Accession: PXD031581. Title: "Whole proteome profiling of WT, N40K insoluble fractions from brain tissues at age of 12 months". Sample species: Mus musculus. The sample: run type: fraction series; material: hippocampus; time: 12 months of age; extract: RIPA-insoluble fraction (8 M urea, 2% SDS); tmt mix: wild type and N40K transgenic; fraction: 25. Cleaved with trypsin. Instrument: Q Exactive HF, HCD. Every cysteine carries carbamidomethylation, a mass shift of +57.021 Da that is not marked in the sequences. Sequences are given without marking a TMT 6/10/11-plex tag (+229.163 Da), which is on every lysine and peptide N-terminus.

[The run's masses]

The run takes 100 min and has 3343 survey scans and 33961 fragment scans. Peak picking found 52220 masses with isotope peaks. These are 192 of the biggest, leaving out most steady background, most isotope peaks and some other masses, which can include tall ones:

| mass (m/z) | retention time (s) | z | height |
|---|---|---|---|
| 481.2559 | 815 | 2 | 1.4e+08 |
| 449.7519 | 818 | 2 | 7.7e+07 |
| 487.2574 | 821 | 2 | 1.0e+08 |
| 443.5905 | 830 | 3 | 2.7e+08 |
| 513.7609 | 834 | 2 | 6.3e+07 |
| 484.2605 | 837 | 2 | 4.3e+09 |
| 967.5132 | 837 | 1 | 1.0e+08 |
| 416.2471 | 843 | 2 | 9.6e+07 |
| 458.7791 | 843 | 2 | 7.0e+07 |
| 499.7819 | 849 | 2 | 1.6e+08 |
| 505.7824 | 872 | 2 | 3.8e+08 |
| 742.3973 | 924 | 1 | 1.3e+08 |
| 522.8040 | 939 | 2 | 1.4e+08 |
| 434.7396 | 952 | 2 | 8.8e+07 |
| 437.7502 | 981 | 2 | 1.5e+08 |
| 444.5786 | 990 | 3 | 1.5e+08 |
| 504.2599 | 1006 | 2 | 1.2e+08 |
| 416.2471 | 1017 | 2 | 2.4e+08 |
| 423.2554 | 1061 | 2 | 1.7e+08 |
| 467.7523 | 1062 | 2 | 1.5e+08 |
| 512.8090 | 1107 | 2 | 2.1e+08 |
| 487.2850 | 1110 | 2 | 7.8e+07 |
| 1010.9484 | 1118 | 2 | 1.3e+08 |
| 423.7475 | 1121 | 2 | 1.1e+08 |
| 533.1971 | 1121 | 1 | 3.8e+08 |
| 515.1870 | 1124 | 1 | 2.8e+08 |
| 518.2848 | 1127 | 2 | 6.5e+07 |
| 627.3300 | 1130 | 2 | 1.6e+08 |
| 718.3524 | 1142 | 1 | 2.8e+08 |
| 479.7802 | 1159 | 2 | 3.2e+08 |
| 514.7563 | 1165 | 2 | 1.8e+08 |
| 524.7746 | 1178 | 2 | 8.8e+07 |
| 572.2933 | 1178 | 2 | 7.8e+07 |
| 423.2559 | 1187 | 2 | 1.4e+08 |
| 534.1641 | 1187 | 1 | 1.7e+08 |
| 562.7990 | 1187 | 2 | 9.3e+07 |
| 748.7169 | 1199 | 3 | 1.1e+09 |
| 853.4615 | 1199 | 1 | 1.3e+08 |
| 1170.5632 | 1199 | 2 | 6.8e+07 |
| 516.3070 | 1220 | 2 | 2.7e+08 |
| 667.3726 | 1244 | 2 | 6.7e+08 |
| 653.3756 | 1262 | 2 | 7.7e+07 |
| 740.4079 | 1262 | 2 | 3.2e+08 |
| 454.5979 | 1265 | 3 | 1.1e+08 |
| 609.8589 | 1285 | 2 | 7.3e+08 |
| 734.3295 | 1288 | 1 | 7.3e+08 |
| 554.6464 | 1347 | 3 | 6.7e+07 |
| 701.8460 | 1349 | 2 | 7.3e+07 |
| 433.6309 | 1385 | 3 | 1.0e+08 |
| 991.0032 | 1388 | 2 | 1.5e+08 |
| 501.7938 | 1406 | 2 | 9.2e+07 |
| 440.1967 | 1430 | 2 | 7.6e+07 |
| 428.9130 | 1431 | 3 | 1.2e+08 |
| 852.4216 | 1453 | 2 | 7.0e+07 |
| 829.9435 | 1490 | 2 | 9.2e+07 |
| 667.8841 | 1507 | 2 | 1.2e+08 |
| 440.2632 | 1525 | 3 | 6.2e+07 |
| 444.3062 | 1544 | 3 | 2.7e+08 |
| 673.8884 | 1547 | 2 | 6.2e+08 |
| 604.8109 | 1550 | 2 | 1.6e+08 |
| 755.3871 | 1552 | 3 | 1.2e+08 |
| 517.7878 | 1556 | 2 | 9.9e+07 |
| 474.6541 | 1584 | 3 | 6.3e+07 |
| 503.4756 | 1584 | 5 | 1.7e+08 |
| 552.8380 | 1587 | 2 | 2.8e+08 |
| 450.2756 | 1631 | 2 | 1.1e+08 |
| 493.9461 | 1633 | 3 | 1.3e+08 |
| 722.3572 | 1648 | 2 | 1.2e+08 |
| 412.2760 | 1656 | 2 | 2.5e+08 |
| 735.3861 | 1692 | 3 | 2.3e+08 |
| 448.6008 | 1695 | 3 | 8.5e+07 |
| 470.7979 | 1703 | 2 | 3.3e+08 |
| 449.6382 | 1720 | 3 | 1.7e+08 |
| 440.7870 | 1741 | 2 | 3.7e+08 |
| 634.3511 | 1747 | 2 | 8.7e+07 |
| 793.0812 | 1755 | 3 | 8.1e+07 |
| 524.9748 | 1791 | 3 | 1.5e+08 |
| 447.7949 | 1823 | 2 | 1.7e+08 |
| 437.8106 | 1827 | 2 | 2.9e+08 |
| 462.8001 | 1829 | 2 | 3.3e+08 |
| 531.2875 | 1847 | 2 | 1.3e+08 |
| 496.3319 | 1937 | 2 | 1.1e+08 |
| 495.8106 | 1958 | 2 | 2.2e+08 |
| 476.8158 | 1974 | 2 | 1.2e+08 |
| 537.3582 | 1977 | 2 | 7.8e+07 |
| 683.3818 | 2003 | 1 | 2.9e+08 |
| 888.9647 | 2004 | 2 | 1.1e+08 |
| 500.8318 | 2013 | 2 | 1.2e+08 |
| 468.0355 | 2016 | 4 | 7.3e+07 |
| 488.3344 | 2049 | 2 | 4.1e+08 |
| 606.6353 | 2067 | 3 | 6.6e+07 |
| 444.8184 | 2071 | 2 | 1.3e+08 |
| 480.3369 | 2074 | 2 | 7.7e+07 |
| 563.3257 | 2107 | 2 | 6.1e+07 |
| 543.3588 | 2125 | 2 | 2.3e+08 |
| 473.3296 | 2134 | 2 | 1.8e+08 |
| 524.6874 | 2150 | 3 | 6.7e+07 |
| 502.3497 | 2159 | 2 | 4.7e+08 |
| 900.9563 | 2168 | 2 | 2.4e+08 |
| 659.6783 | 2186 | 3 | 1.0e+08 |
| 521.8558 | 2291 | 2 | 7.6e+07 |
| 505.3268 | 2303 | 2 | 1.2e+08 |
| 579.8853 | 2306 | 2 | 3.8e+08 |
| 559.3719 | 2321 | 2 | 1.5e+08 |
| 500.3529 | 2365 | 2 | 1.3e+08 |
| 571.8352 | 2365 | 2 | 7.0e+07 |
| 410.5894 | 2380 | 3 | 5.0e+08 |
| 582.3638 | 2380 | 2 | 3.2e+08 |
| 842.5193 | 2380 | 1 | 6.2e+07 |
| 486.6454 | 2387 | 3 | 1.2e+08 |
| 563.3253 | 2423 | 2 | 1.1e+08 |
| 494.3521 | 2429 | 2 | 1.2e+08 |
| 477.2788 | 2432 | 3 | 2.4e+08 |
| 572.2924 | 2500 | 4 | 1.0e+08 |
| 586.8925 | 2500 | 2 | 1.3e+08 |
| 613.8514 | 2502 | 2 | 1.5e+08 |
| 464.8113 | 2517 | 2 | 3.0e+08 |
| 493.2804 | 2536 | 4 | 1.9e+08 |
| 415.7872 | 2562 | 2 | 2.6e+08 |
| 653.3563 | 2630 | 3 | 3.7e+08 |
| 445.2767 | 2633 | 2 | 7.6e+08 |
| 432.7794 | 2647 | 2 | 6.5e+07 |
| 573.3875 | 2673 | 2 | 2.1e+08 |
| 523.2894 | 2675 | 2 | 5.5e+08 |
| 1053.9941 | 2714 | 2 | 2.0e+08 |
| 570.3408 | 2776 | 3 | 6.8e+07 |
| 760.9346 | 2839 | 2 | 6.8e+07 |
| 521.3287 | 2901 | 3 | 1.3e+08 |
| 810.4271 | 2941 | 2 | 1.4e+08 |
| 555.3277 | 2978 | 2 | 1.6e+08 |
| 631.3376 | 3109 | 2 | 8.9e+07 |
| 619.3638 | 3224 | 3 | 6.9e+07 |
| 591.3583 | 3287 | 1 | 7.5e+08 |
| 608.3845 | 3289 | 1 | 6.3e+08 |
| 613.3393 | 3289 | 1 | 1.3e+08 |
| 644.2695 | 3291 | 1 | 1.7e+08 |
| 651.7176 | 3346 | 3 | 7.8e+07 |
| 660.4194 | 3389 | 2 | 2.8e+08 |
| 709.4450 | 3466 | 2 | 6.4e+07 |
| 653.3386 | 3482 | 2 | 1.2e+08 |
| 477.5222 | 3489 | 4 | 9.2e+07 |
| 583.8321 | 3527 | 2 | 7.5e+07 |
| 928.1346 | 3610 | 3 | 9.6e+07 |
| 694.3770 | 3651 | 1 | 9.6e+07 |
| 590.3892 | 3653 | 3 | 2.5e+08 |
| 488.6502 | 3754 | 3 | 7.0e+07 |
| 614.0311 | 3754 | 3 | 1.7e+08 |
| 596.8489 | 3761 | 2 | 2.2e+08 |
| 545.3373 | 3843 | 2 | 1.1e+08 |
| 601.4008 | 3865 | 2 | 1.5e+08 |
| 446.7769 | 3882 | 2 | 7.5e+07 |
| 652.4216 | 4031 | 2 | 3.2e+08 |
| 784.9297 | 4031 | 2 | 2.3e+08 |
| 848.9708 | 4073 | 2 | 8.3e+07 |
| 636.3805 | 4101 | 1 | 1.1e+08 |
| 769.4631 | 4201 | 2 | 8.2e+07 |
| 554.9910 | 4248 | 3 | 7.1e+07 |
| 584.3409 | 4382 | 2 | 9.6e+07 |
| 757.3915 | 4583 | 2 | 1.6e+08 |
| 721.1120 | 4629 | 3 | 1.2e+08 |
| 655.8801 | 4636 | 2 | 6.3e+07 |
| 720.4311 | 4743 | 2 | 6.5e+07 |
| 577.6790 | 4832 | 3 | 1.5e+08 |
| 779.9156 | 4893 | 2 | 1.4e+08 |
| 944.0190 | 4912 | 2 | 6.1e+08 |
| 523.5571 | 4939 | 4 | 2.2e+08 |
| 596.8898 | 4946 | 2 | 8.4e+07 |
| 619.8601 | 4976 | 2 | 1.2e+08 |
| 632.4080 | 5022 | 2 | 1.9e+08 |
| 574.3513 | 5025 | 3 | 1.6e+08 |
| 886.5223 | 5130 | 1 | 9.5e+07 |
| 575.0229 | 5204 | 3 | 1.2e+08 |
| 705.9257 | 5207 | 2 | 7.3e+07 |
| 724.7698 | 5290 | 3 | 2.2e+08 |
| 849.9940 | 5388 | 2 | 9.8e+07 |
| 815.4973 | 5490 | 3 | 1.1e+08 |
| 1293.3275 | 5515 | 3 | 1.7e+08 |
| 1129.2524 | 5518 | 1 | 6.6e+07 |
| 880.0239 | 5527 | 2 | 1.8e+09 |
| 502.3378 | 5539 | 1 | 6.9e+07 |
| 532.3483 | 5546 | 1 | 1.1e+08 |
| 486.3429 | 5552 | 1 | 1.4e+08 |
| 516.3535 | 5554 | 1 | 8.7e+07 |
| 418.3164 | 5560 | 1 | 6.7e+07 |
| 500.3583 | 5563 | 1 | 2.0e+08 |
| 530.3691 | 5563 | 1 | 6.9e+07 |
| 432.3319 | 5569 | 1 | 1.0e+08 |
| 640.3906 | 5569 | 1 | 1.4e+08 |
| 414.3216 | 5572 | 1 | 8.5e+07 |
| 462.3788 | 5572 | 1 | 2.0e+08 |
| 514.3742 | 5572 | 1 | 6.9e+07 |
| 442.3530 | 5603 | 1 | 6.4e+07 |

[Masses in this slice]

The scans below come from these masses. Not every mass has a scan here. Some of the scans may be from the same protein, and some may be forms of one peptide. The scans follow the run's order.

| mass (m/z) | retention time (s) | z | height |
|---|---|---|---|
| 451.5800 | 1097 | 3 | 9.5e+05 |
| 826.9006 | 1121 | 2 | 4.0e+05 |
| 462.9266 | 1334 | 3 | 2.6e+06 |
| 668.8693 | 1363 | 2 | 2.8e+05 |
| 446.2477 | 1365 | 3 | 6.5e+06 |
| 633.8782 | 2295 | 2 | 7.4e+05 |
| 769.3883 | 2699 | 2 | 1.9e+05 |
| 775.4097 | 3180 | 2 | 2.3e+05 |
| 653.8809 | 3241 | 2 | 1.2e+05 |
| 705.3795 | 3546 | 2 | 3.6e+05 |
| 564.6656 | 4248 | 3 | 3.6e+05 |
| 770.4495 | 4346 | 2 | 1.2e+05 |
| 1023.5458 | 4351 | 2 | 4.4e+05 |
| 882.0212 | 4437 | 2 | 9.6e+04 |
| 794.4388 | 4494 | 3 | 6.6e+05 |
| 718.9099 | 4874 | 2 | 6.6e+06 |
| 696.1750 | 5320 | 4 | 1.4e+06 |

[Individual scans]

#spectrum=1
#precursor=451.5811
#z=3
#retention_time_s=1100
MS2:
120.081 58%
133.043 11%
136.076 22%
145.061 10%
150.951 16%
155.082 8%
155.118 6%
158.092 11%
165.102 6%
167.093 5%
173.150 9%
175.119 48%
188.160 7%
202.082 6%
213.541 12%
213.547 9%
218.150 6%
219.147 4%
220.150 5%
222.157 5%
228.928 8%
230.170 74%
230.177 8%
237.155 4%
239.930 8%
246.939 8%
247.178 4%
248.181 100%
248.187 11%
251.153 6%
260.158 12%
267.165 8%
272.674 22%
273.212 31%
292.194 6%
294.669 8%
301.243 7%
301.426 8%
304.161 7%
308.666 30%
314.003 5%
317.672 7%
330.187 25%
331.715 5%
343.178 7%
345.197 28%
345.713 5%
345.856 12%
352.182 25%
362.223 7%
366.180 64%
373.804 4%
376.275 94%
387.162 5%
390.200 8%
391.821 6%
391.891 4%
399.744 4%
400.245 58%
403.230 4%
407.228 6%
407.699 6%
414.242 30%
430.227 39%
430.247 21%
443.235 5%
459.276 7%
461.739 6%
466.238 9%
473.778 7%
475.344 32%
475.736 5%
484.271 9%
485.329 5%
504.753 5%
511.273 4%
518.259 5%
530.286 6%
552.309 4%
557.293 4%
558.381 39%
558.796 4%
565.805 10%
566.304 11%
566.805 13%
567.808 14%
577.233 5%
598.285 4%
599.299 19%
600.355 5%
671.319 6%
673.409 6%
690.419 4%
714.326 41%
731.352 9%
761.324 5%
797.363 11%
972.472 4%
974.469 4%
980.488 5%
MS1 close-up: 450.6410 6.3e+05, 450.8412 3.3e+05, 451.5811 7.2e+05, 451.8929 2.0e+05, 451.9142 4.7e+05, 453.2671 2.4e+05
Possible identities:
1. DRDDM(ox)VK (0.99)
Protein: Calcium-transporting ATPase (Atp2b3, Q0VF55)
Assigned peaks: 230.170 is cleaved tag; 251.153 is b2^2; 308.666 is b3^2; 345.197 is b1; 366.180 is b4^2; 376.275 is y1; 387.162 is int RDD; 430.247 is p-CH4SO^3; 475.344 is y2; 484.271 is b2-NH3; 558.381 is y3-CH4SO; 599.299 is b3-NH3; 673.409 is y4-CH4SO; 714.326 is b4-NH3; 731.352 is b4

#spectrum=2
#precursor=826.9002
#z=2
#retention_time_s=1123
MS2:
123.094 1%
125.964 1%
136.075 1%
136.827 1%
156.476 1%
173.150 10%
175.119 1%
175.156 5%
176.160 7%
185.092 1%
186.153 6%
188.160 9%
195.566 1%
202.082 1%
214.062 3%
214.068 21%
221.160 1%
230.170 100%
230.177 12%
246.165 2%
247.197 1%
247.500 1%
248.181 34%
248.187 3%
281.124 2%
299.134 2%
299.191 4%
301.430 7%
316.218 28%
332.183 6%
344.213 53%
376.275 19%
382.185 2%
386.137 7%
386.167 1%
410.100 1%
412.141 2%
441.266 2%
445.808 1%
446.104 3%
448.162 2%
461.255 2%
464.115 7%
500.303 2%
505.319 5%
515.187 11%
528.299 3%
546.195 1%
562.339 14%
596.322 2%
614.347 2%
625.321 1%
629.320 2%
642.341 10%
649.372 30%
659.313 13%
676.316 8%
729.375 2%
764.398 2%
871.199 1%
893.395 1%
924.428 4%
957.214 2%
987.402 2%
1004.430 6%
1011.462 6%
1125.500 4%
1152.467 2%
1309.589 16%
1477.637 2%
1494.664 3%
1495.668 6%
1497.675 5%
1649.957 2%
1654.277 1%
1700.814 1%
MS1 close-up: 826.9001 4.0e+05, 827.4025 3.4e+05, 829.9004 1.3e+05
Possible identities:
1. NPSNSCDSGEK (0.99)
Protein: Nonsense-mediated mRNA decay factor SMG7 (Smg7, Q5RJH6)
Assigned peaks: 230.170 is cleaved tag; 281.124 is int PSN-H2O; 299.134 is int PSN; 316.218 is a1; 344.213 is b1; 376.275 is y1; 386.167 is int PSNS; 441.266 is b2; 500.303 is a3; 505.319 is y2; 528.299 is b3; 546.195 is int PSNSC; 562.339 is y3; 614.347 is a4; 642.341 is b4; 649.372 is y4; 729.375 is b5; 764.398 is y5; 924.428 is y6; 987.402 is b7-NH3; 1004.430 is b7; 1011.462 is y7; 1125.500 is y8; 1309.589 is y10

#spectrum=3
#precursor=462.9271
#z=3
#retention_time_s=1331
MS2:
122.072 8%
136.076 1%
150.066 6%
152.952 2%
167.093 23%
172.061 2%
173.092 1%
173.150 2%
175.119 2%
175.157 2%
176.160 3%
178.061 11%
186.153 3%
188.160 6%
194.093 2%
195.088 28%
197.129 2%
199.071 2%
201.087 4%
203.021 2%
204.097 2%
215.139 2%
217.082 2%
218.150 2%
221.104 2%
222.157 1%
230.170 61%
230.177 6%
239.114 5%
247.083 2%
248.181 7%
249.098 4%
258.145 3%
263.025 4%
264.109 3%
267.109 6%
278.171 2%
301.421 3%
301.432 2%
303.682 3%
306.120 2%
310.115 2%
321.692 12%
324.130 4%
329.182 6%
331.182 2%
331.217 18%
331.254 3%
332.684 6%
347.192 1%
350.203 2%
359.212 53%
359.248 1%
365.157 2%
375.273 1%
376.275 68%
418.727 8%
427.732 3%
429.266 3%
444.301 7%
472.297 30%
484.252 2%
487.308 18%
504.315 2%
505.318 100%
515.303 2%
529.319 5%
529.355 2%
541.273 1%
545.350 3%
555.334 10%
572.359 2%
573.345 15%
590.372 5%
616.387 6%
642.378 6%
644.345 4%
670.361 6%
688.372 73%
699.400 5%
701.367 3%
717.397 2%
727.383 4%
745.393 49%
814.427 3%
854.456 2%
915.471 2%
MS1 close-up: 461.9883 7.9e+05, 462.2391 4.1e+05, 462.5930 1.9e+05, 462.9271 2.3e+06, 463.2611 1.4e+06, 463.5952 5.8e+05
Possible identities:
1. ELTDGHEK (0.99)
Protein: Pleckstrin homology domain-containing family G member 5 (Plekhg5, Q66T02)
Assigned peaks: 167.093 is int GH-CO; 195.088 is int GH; 197.129 is int LT-H2O; 199.071 is int TD-H2O; 215.139 is int LT; 217.082 is int TD; 230.170 is cleaved tag; 239.114 is int HE-CO; 249.098 is int HE-H2O; 267.109 is int HE; 306.120 is int GHE-H2O; 310.115 is int DGH; 321.692 is y3^2; 324.130 is int GHE; 331.217 is a1; 350.203 is y4^2; 359.212 is b1; 359.248 is y1-NH3; 376.275 is y1; 444.301 is a2; 472.297 is b2; 487.308 is y2-H2O; 505.318 is y2; 545.350 is a3; 555.334 is b3-H2O; 573.345 is b3; 642.378 is y3; 670.361 is b4-H2O; 688.372 is b4; 699.400 is y4; 717.397 is a5; 727.383 is b5-H2O; 745.393 is b5; 814.427 is y5; 915.471 is y6

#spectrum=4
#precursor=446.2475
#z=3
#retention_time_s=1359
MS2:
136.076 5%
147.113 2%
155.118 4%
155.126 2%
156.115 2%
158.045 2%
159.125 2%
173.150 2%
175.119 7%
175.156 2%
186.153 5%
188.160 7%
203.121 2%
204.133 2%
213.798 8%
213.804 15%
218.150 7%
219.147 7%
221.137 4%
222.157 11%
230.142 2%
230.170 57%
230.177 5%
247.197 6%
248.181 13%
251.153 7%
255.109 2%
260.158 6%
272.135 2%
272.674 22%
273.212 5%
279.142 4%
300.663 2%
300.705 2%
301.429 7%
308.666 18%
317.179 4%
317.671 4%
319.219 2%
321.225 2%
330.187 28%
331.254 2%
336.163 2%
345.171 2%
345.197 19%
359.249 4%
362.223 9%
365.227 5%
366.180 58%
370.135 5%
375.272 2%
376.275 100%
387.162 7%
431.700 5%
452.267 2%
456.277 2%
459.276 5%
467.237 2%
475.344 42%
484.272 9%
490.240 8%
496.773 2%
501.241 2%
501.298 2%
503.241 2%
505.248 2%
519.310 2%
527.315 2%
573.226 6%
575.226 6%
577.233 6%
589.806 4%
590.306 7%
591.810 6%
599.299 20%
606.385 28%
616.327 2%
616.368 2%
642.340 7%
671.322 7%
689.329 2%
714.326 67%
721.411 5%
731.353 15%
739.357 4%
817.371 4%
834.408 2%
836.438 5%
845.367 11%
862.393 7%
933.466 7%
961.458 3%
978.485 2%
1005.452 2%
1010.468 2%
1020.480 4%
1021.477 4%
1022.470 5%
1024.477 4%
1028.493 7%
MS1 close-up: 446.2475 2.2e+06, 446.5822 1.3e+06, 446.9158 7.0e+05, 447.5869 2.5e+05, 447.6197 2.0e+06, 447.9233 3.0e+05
Against scan 1, this peptide measures about 16.00 Da lighter. Recurring here: scan 1's b1, b2^2, b3^2, b4, b4^2, y1 and y2.
Possible identities:
1. DRDDMVK (0.99)
Protein: Calcium-transporting ATPase (Atp2b3, Q0VF55)
Assigned peaks: 230.170 is cleaved tag; 251.153 is b2^2; 272.135 is int RD; 308.666 is b3^2; 345.197 is b1; 359.249 is y1-NH3; 366.180 is b4^2; 376.275 is y1; 387.162 is int RDD; 431.700 is b5^2; 475.344 is y2; 484.272 is b2-NH3; 496.773 is y6^2; 501.298 is b2; 599.299 is b3-NH3; 606.385 is y3; 616.327 is b3; 714.326 is b4-NH3; 721.411 is y4; 731.353 is b4; 836.438 is y5; 845.367 is b5-NH3; 862.393 is b5; 933.466 is a6; 961.458 is b6

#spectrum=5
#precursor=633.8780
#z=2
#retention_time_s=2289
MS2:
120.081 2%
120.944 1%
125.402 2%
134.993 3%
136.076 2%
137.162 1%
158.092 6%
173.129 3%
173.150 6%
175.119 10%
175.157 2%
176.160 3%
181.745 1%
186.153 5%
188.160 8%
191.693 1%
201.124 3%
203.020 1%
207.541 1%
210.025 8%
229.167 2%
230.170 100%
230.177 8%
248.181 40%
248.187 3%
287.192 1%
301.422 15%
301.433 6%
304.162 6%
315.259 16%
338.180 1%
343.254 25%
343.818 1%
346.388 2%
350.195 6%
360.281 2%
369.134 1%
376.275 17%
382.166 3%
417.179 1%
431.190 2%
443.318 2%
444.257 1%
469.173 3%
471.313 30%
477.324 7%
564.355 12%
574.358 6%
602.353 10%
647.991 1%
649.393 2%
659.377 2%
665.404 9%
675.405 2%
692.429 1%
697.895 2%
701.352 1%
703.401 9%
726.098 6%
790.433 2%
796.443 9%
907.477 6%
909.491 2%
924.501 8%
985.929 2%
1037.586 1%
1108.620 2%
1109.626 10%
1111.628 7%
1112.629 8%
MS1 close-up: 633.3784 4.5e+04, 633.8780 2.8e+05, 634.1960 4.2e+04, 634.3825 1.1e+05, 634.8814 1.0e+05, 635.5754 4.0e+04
Possible identities:
1. LQMTSTK (0.99)
Protein: Ankyrin repeat domain-containing protein 54 (Ankrd54, Q91WK7)
Assigned peaks: 230.170 is cleaved tag; 315.259 is a1; 343.254 is b1; 376.275 is y1; 443.318 is a2; 471.313 is b2; 477.324 is y2; 564.355 is y3; 574.358 is a3; 602.353 is b3; 665.404 is y4; 675.405 is a4; 703.401 is b4; 790.433 is b5; 796.443 is y5; 907.477 is y6-NH3; 924.501 is y6

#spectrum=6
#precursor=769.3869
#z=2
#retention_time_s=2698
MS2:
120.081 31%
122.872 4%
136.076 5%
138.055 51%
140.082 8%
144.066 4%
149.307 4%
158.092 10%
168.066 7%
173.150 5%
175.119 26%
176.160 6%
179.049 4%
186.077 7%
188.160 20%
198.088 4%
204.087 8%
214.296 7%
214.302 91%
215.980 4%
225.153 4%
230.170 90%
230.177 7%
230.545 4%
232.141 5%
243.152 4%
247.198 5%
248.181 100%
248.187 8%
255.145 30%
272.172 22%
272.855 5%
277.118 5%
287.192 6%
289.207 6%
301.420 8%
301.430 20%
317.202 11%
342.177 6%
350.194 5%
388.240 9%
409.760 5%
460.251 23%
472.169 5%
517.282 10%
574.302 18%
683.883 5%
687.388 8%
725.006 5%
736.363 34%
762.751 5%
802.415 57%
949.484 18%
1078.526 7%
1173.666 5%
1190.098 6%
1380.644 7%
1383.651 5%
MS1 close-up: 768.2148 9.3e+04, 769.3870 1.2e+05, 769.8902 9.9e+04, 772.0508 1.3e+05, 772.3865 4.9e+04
Possible identities:
1. SAEGLDFETSPR (0.99)
Protein: Protocadherin-16 (Dchs1, E9PVD3)
Assigned peaks: 120.081 is immonium F; 158.092 is y1-NH3; 175.119 is y1; 230.170 is cleaved tag; 255.145 is y2-NH3; 272.172 is y2; 289.207 is a1; 317.202 is b1; 342.177 is y3-NH3; 388.240 is b2; 460.251 is y4; 517.282 is b3; 574.302 is b4; 687.388 is b5; 736.363 is y6; 802.415 is b6; 949.484 is b7; 1078.526 is b8

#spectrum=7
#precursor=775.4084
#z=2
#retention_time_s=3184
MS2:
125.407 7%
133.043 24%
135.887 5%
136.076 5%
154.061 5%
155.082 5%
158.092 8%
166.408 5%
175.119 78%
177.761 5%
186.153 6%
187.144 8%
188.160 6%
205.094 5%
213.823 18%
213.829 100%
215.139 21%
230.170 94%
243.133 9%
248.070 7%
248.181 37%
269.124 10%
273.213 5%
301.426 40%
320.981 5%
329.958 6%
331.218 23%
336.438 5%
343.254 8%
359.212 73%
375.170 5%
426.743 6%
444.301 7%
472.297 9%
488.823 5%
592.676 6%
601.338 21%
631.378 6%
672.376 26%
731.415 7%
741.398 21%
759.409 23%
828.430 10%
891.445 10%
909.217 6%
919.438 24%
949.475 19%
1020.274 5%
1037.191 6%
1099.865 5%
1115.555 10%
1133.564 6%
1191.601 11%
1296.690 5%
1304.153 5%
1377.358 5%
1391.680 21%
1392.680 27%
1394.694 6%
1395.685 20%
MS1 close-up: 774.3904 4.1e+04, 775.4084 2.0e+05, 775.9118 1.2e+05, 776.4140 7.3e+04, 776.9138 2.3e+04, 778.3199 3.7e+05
Possible identities:
1. EIEASCITIER (0.99)
Protein: Ephrin type-A receptor 5 (Epha5, Q60629)
Assigned peaks: 133.043 is immonium C(cam); 158.092 is y1-NH3; 175.119 is y1; 230.170 is cleaved tag; 331.218 is a1; 359.212 is b1; 375.170 is int CIT; 444.301 is a2; 472.297 is b2; 601.338 is b3; 631.378 is y5; 672.376 is b4; 731.415 is a5; 741.398 is b5-H2O; 759.409 is b5; 891.445 is a6; 919.438 is b6; 949.475 is y8; 1115.555 is b8-H2O; 1133.564 is b8; 1191.601 is y10

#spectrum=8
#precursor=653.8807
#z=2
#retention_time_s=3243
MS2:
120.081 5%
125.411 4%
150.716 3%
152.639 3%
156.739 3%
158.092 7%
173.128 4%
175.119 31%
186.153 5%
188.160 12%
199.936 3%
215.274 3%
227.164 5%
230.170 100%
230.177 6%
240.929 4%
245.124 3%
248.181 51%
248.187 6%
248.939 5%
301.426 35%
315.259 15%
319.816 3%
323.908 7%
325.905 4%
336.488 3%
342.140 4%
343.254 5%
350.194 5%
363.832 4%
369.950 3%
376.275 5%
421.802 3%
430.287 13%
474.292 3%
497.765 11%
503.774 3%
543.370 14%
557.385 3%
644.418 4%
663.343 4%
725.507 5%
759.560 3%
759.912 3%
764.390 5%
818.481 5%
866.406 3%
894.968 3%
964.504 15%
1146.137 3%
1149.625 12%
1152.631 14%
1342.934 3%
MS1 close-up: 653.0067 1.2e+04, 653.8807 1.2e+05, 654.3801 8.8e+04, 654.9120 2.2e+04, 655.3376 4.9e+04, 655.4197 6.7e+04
Possible identities:
1. LSLTSSLNSR (0.99)
Protein: Ras-specific guanine nucleotide-releasing factor 2 (Rasgrf2, P70392)
Assigned peaks: 158.092 is y1-NH3; 175.119 is y1; 230.170 is cleaved tag; 245.124 is y2-NH3; 315.259 is a1; 343.254 is b1; 430.287 is b2; 543.370 is b3; 644.418 is b4; 663.343 is y6; 764.390 is y7; 818.481 is b6; 964.504 is y9

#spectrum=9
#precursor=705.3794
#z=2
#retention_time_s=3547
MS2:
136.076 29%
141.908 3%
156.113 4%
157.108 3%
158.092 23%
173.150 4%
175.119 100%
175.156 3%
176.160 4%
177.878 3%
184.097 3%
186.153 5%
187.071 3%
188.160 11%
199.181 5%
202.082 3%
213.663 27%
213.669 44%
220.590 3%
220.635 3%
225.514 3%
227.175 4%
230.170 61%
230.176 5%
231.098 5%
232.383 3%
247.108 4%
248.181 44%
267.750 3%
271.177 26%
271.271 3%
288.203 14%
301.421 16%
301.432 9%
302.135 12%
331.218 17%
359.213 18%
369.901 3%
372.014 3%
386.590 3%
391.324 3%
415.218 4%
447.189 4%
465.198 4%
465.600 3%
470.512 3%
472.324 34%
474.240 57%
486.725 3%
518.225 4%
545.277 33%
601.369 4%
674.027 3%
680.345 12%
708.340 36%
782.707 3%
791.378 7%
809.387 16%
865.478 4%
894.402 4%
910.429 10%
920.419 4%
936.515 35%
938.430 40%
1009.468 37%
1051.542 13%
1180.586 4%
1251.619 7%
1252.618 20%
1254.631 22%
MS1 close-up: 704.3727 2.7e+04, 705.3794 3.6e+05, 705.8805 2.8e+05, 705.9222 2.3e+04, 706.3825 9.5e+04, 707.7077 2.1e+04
Possible identities:
1. EDAYTEALLR (0.99)
Protein: Protein KHNYN (Khnyn, Q80U38)
Assigned peaks: 136.076 is immonium Y; 157.108 is y1-H2O; 158.092 is y1-NH3; 175.119 is y1; 187.071 is int DA; 199.181 is int LL-CO; 227.175 is int LL; 230.170 is cleaved tag; 231.098 is int TE; 271.177 is y2-NH3; 288.203 is y2; 302.135 is int TEA; 331.218 is a1; 359.213 is b1; 415.218 is int TEAL; 465.198 is int AYTE; 472.324 is y4; 474.240 is b2; 545.277 is b3; 601.369 is y5; 680.345 is a4; 708.340 is b4; 791.378 is b5-H2O; 809.387 is b5; 865.478 is y7; 910.429 is a6; 920.419 is b6-H2O; 936.515 is y8; 938.430 is b6; 1009.468 is b7; 1051.542 is y9

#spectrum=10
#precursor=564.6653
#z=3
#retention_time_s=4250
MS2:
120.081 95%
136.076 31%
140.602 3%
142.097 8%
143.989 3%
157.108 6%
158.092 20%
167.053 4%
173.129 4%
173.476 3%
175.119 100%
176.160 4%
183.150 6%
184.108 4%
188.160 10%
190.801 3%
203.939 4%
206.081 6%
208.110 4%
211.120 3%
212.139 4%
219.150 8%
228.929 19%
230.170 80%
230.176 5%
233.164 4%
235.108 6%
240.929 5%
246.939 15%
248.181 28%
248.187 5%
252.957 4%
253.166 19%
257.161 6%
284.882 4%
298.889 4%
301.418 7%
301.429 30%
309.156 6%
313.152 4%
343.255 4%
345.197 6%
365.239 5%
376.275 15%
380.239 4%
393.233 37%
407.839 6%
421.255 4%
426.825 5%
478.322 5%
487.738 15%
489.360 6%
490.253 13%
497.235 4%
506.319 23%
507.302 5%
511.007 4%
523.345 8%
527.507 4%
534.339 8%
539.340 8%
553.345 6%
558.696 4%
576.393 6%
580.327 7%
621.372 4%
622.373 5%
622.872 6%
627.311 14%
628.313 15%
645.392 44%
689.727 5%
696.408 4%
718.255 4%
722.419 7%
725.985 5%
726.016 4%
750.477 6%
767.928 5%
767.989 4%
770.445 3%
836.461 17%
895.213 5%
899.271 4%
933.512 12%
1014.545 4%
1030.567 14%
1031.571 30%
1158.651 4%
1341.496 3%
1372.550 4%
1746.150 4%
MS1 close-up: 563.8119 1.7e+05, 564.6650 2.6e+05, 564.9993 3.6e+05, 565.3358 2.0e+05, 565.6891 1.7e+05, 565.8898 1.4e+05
Possible identities:
1. YLRPPNTSLFVR (0.99)
Protein: Serine/arginine-rich splicing factor 10 (Srsf10, Q9R0U0)
Assigned peaks: 120.081 is immonium F; 136.076 is immonium Y; 157.108 is y1-H2O; 158.092 is y1-NH3; 175.119 is y1; 230.170 is cleaved tag; 257.161 is y2-NH3; 309.156 is int PPN; 313.152 is int PNT; 365.239 is a1; 380.239 is b4^2; 393.233 is b1; 421.255 is y3; 478.322 is a2; 497.235 is int PPNTS; 506.319 is b2; 534.339 is y4; 621.372 is y5; 645.392 is b3-NH3; 722.419 is y6; 836.461 is y7; 933.512 is y8; 1030.567 is y9; 1158.651 is b8

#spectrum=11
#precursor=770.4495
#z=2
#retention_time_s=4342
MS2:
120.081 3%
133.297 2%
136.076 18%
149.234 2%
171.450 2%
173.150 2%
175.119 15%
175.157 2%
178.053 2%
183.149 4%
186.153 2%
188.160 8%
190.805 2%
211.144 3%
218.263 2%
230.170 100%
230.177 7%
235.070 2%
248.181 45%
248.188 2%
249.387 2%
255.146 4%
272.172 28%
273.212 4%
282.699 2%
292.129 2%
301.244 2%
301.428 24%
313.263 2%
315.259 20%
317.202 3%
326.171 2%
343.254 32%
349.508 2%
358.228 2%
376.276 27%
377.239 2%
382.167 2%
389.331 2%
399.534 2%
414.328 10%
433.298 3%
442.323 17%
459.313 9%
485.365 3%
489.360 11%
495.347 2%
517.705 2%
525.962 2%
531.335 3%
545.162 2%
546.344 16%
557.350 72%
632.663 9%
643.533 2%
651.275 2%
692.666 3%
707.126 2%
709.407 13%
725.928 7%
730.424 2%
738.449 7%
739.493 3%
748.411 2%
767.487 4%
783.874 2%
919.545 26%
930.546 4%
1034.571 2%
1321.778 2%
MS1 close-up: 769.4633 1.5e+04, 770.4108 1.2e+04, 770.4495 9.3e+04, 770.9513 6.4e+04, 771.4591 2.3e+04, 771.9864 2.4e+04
Possible identities:
1. LVDPLYSM(ox)K (0.95)
Protein: Glucosamine-6-phosphate deaminase 2 (Gnpda2, Q9CRC9)
Assigned peaks: 136.076 is immonium Y; 230.170 is cleaved tag; 315.259 is a1; 326.171 is int DPL; 343.254 is b1; 376.276 is y1; 414.328 is a2; 442.323 is b2; 459.313 is y2-CH4SO; 546.344 is y3-CH4SO; 557.350 is b3; 709.407 is y4-CH4SO; 738.449 is p-CH4SO^2; 739.493 is a5; 767.487 is b5; 919.545 is y6-CH4SO; 930.546 is b6; 1034.571 is y7-CH4SO

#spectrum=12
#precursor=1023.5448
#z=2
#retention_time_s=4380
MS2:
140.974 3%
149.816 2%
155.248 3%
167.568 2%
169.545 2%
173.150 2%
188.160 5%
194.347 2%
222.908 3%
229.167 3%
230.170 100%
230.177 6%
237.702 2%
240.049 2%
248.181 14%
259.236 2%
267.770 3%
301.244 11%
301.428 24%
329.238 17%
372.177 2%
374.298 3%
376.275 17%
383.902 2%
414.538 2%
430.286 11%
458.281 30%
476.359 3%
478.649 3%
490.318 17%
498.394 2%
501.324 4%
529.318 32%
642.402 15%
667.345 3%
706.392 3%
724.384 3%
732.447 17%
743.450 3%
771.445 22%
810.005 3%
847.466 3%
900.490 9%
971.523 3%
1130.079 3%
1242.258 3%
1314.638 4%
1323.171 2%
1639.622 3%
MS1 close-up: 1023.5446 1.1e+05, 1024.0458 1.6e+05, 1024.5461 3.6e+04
Possible identities:
1. VQ(deam)ALEEANNDLENK (0.99)
Protein: Keratin, type I cytoskeletal 9 (KRT9, P35527, Homo sapiens) (or a close relative), a common contaminant
Assigned peaks: 230.170 is cleaved tag; 301.244 is a1; 329.238 is b1; 372.177 is int LEE; 376.275 is y1; 430.286 is a2; 458.281 is b2; 490.318 is y2; 501.324 is a3; 529.318 is b3; 642.402 is b4; 732.447 is y4; 743.450 is a5; 771.445 is b5; 847.466 is y5; 900.490 is b6; 971.523 is b7; 1314.638 is b10

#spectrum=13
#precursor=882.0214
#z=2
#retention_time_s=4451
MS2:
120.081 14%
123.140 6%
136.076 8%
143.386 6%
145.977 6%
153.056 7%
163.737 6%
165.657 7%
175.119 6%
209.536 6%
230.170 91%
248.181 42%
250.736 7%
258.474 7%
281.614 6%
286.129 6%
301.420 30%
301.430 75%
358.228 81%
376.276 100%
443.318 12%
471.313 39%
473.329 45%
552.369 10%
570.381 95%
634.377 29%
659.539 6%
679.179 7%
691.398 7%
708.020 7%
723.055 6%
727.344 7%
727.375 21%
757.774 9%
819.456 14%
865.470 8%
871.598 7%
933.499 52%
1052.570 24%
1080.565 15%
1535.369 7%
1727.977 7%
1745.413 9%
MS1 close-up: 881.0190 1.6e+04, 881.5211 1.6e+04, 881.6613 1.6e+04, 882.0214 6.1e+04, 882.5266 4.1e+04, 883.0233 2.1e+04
Possible identities:
1. QIYGQNFIPPK (0.99)
Protein: Calcium-transporting ATPase (Atp2b3, Q0VF55)
Assigned peaks: 120.081 is immonium F; 136.076 is immonium Y; 230.170 is cleaved tag; 358.228 is b1; 376.276 is y1; 443.318 is a2; 471.313 is b2; 473.329 is y2; 552.369 is y3-H2O; 570.381 is y3; 634.377 is b3; 691.398 is b4; 819.456 is b5; 933.499 is b6; 1052.570 is a7; 1080.565 is b7

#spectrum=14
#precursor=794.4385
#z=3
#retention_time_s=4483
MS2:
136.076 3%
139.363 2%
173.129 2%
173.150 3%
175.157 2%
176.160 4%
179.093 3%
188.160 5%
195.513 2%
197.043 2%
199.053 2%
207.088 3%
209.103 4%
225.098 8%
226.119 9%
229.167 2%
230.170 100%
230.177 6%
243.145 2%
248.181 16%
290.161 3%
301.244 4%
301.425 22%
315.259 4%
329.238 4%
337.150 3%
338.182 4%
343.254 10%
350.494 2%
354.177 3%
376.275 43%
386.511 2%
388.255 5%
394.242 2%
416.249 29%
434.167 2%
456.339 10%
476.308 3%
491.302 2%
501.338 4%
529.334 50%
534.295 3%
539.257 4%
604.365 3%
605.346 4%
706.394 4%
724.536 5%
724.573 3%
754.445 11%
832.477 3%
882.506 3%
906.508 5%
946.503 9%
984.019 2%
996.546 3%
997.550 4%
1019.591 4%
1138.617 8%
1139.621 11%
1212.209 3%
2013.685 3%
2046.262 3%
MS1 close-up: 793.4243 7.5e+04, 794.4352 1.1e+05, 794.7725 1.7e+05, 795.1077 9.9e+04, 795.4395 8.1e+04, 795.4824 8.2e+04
Possible identities:
1. WLPQQNAAHSLLSTNDK (0.99)
Protein: Serine/threonine-protein phosphatase 2A 55 kDa regulatory subunit B gamma isoform (Ppp2r2c, Q8BG02)
Assigned peaks: 230.170 is cleaved tag; 338.182 is int HSL; 354.177 is int PQQ; 376.275 is y1; 388.255 is a1; 416.249 is b1; 491.302 is y2; 501.338 is a2; 529.334 is b2; 539.257 is int PQQNA; 605.346 is y3; 706.394 is y4; 754.445 is b4; 882.506 is b5; 906.508 is y6; 996.546 is b6; 997.550 is b6+i; 1019.591 is y7; 1138.617 is b8; 1139.621 is b8+i

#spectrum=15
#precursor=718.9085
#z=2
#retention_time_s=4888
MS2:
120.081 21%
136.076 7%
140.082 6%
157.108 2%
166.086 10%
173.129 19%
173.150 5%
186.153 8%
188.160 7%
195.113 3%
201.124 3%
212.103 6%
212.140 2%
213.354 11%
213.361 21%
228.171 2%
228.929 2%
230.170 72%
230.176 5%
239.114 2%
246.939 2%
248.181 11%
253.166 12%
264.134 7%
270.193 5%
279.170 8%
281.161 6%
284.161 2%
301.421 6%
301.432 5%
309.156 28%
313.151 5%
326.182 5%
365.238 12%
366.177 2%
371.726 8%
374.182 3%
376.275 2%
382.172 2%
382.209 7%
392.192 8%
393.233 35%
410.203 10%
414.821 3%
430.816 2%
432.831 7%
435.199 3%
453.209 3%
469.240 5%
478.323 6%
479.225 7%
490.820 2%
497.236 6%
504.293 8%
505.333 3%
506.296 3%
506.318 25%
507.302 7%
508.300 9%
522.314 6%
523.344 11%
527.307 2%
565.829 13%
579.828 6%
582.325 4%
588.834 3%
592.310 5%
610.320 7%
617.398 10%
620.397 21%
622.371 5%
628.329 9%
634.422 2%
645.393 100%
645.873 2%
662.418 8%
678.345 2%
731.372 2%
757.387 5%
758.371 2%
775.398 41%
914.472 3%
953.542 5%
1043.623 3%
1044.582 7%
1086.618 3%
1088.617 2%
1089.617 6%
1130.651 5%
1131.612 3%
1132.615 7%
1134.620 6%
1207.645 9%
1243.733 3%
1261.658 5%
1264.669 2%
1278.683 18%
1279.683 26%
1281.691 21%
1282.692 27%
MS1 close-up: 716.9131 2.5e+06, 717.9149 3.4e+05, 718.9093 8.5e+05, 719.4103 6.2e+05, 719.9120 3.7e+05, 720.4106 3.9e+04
Compared with scan 10, the neutral mass is about 255.17 Da lighter. Recurring here: that scan's b1 and b2. Moved by the same mass: that scan's y3 to 166.086 (y1 here), y4 to 279.170 (y2 here), y8 to 678.345 (y6 here), y9 to 775.398 (y7 here).
Possible identities:
1. YLRPPNTSLF (0.98)
Protein: Serine/arginine-rich splicing factor 10 (Srsf10, Q9R0U0)
Assigned peaks: 120.081 is immonium F; 136.076 is immonium Y; 166.086 is y1; 230.170 is cleaved tag; 279.170 is y2; 309.156 is int PPN; 313.151 is int PNT; 365.238 is a1; 393.233 is b1; 410.203 is int PPNT; 478.323 is a2; 497.236 is int PPNTS; 506.318 is b2; 527.307 is b7-H2O^2; 579.828 is b8^2; 610.320 is int PPNTSL; 634.422 is a3; 645.393 is b3-NH3; 662.418 is b3; 678.345 is y6; 757.387 is y7-H2O; 758.371 is y7-NH3; 775.398 is y7; 914.472 is y8-NH3; 953.542 is b6-NH3; 1044.582 is y9

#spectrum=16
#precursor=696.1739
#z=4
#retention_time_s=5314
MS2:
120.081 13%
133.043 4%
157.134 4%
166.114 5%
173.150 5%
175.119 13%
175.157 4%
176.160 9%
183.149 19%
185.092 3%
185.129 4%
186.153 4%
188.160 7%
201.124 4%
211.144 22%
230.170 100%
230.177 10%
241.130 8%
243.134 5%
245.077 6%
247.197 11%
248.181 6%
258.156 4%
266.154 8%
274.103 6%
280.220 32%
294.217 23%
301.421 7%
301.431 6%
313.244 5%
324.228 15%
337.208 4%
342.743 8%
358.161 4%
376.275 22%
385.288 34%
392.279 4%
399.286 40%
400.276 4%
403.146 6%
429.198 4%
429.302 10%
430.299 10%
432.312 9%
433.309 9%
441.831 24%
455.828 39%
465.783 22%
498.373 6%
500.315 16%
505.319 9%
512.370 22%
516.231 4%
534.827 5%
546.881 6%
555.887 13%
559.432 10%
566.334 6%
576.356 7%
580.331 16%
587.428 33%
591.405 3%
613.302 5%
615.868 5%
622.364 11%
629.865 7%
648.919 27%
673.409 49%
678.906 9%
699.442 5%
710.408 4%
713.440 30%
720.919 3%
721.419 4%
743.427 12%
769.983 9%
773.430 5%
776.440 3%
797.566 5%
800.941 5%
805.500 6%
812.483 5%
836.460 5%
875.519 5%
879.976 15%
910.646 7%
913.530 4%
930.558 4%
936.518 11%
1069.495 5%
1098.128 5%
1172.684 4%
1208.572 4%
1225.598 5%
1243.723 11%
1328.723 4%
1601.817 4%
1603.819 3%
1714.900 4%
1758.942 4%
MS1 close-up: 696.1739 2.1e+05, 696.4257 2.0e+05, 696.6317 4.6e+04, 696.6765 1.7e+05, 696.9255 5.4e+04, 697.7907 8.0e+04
Possible identities:
1. KPLLLSADELALETRPAEK (0.99)
Protein: Major facilitator superfamily domain-containing protein 4A (Mfsd4a, Q6PDC8)
Assigned peaks: 157.134 is int LA-CO; 183.149 is int PL-CO; 185.129 is int LA; 201.124 is int LS; 211.144 is int PL; 230.170 is cleaved tag; 243.134 is int EL; 245.077 is int DE; 258.156 is int TR; 274.103 is int SAD; 294.217 is b1^2; 324.228 is int PLL; 337.208 is y4^2; 342.743 is b2^2; 358.161 is int DEL; 376.275 is y1; 399.286 is b3^2; 403.146 is int SADE; 429.198 is int ADEL; 455.828 is b4^2; 465.783 is y6^2; 505.319 is y2; 512.370 is b5^2; 546.881 is b6-H2O^2; 555.887 is b6^2; 559.432 is a1; 576.356 is y3; 587.428 is b1; 591.405 is b7^2; 622.364 is y9^2; 648.919 is b8^2; 673.409 is y4; 678.906 is y10^2; 713.440 is b9^2; 743.427 is y11^2; 769.983 is b10^2; 797.566 is b3; 800.941 is y12^2; 805.500 is b11^2; 812.483 is y5-NH3; 836.460 is y13^2; 879.976 is y14^2; 910.646 is b4; 913.530 is y6-NH3; 930.558 is y6; 936.518 is y15^2; 1098.128 is y18^2; 1172.684 is y8; 1243.723 is y9; 1758.942 is y14

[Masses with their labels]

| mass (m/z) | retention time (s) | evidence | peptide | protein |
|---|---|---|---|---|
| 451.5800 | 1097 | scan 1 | DRDDM(ox)VK | Atp2b3 |
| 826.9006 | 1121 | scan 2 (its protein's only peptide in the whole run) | NPSNSCDSGEK | Smg7 (rests on one peptide) |
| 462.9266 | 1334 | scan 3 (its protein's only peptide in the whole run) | ELTDGHEK | Plekhg5 (rests on one peptide) |
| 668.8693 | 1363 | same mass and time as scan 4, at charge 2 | DRDDMVK | Atp2b3 |
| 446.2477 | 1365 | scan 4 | DRDDMVK | Atp2b3 |
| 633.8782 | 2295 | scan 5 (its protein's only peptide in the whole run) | LQMTSTK | Ankrd54 (rests on one peptide) |
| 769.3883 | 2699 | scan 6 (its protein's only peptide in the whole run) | SAEGLDFETSPR | Dchs1 (rests on one peptide) |
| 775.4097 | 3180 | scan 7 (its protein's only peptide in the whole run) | EIEASCITIER | Epha5 (rests on one peptide) |
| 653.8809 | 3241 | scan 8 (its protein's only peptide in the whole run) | LSLTSSLNSR | Rasgrf2 (rests on one peptide) |
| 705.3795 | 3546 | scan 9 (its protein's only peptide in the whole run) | EDAYTEALLR | Khnyn (rests on one peptide) |
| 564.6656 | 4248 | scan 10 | YLRPPNTSLFVR | Srsf10 |
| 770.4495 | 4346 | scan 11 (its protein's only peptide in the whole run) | LVDPLYSM(ox)K | Gnpda2 (rests on one peptide) |
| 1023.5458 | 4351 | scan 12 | VQ(deam)ALEEANNDLENK | KRT9 of Homo sapiens (or a close relative), a contaminant |
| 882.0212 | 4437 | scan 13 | QIYGQNFIPPK | Atp2b3 |
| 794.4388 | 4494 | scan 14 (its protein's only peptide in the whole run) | WLPQQNAAHSLLSTNDK | Ppp2r2c (rests on one peptide) |
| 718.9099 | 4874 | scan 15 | YLRPPNTSLF | Srsf10 |
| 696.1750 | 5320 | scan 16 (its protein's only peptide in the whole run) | KPLLLSADELALETRPAEK | Mfsd4a (rests on one peptide) |

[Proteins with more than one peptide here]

- Scans 1, 4 and 13: 2 peptides of Calcium-transporting ATPase (Atp2b3, Q0VF55). These scans cover residues 83-93 and 626-632 of its 1220 residues.
- Scans 10 and 15: 2 peptides of Serine/arginine-rich splicing factor 10 (Srsf10, Q9R0U0). These scans cover residues 4-15 of its 262 residues.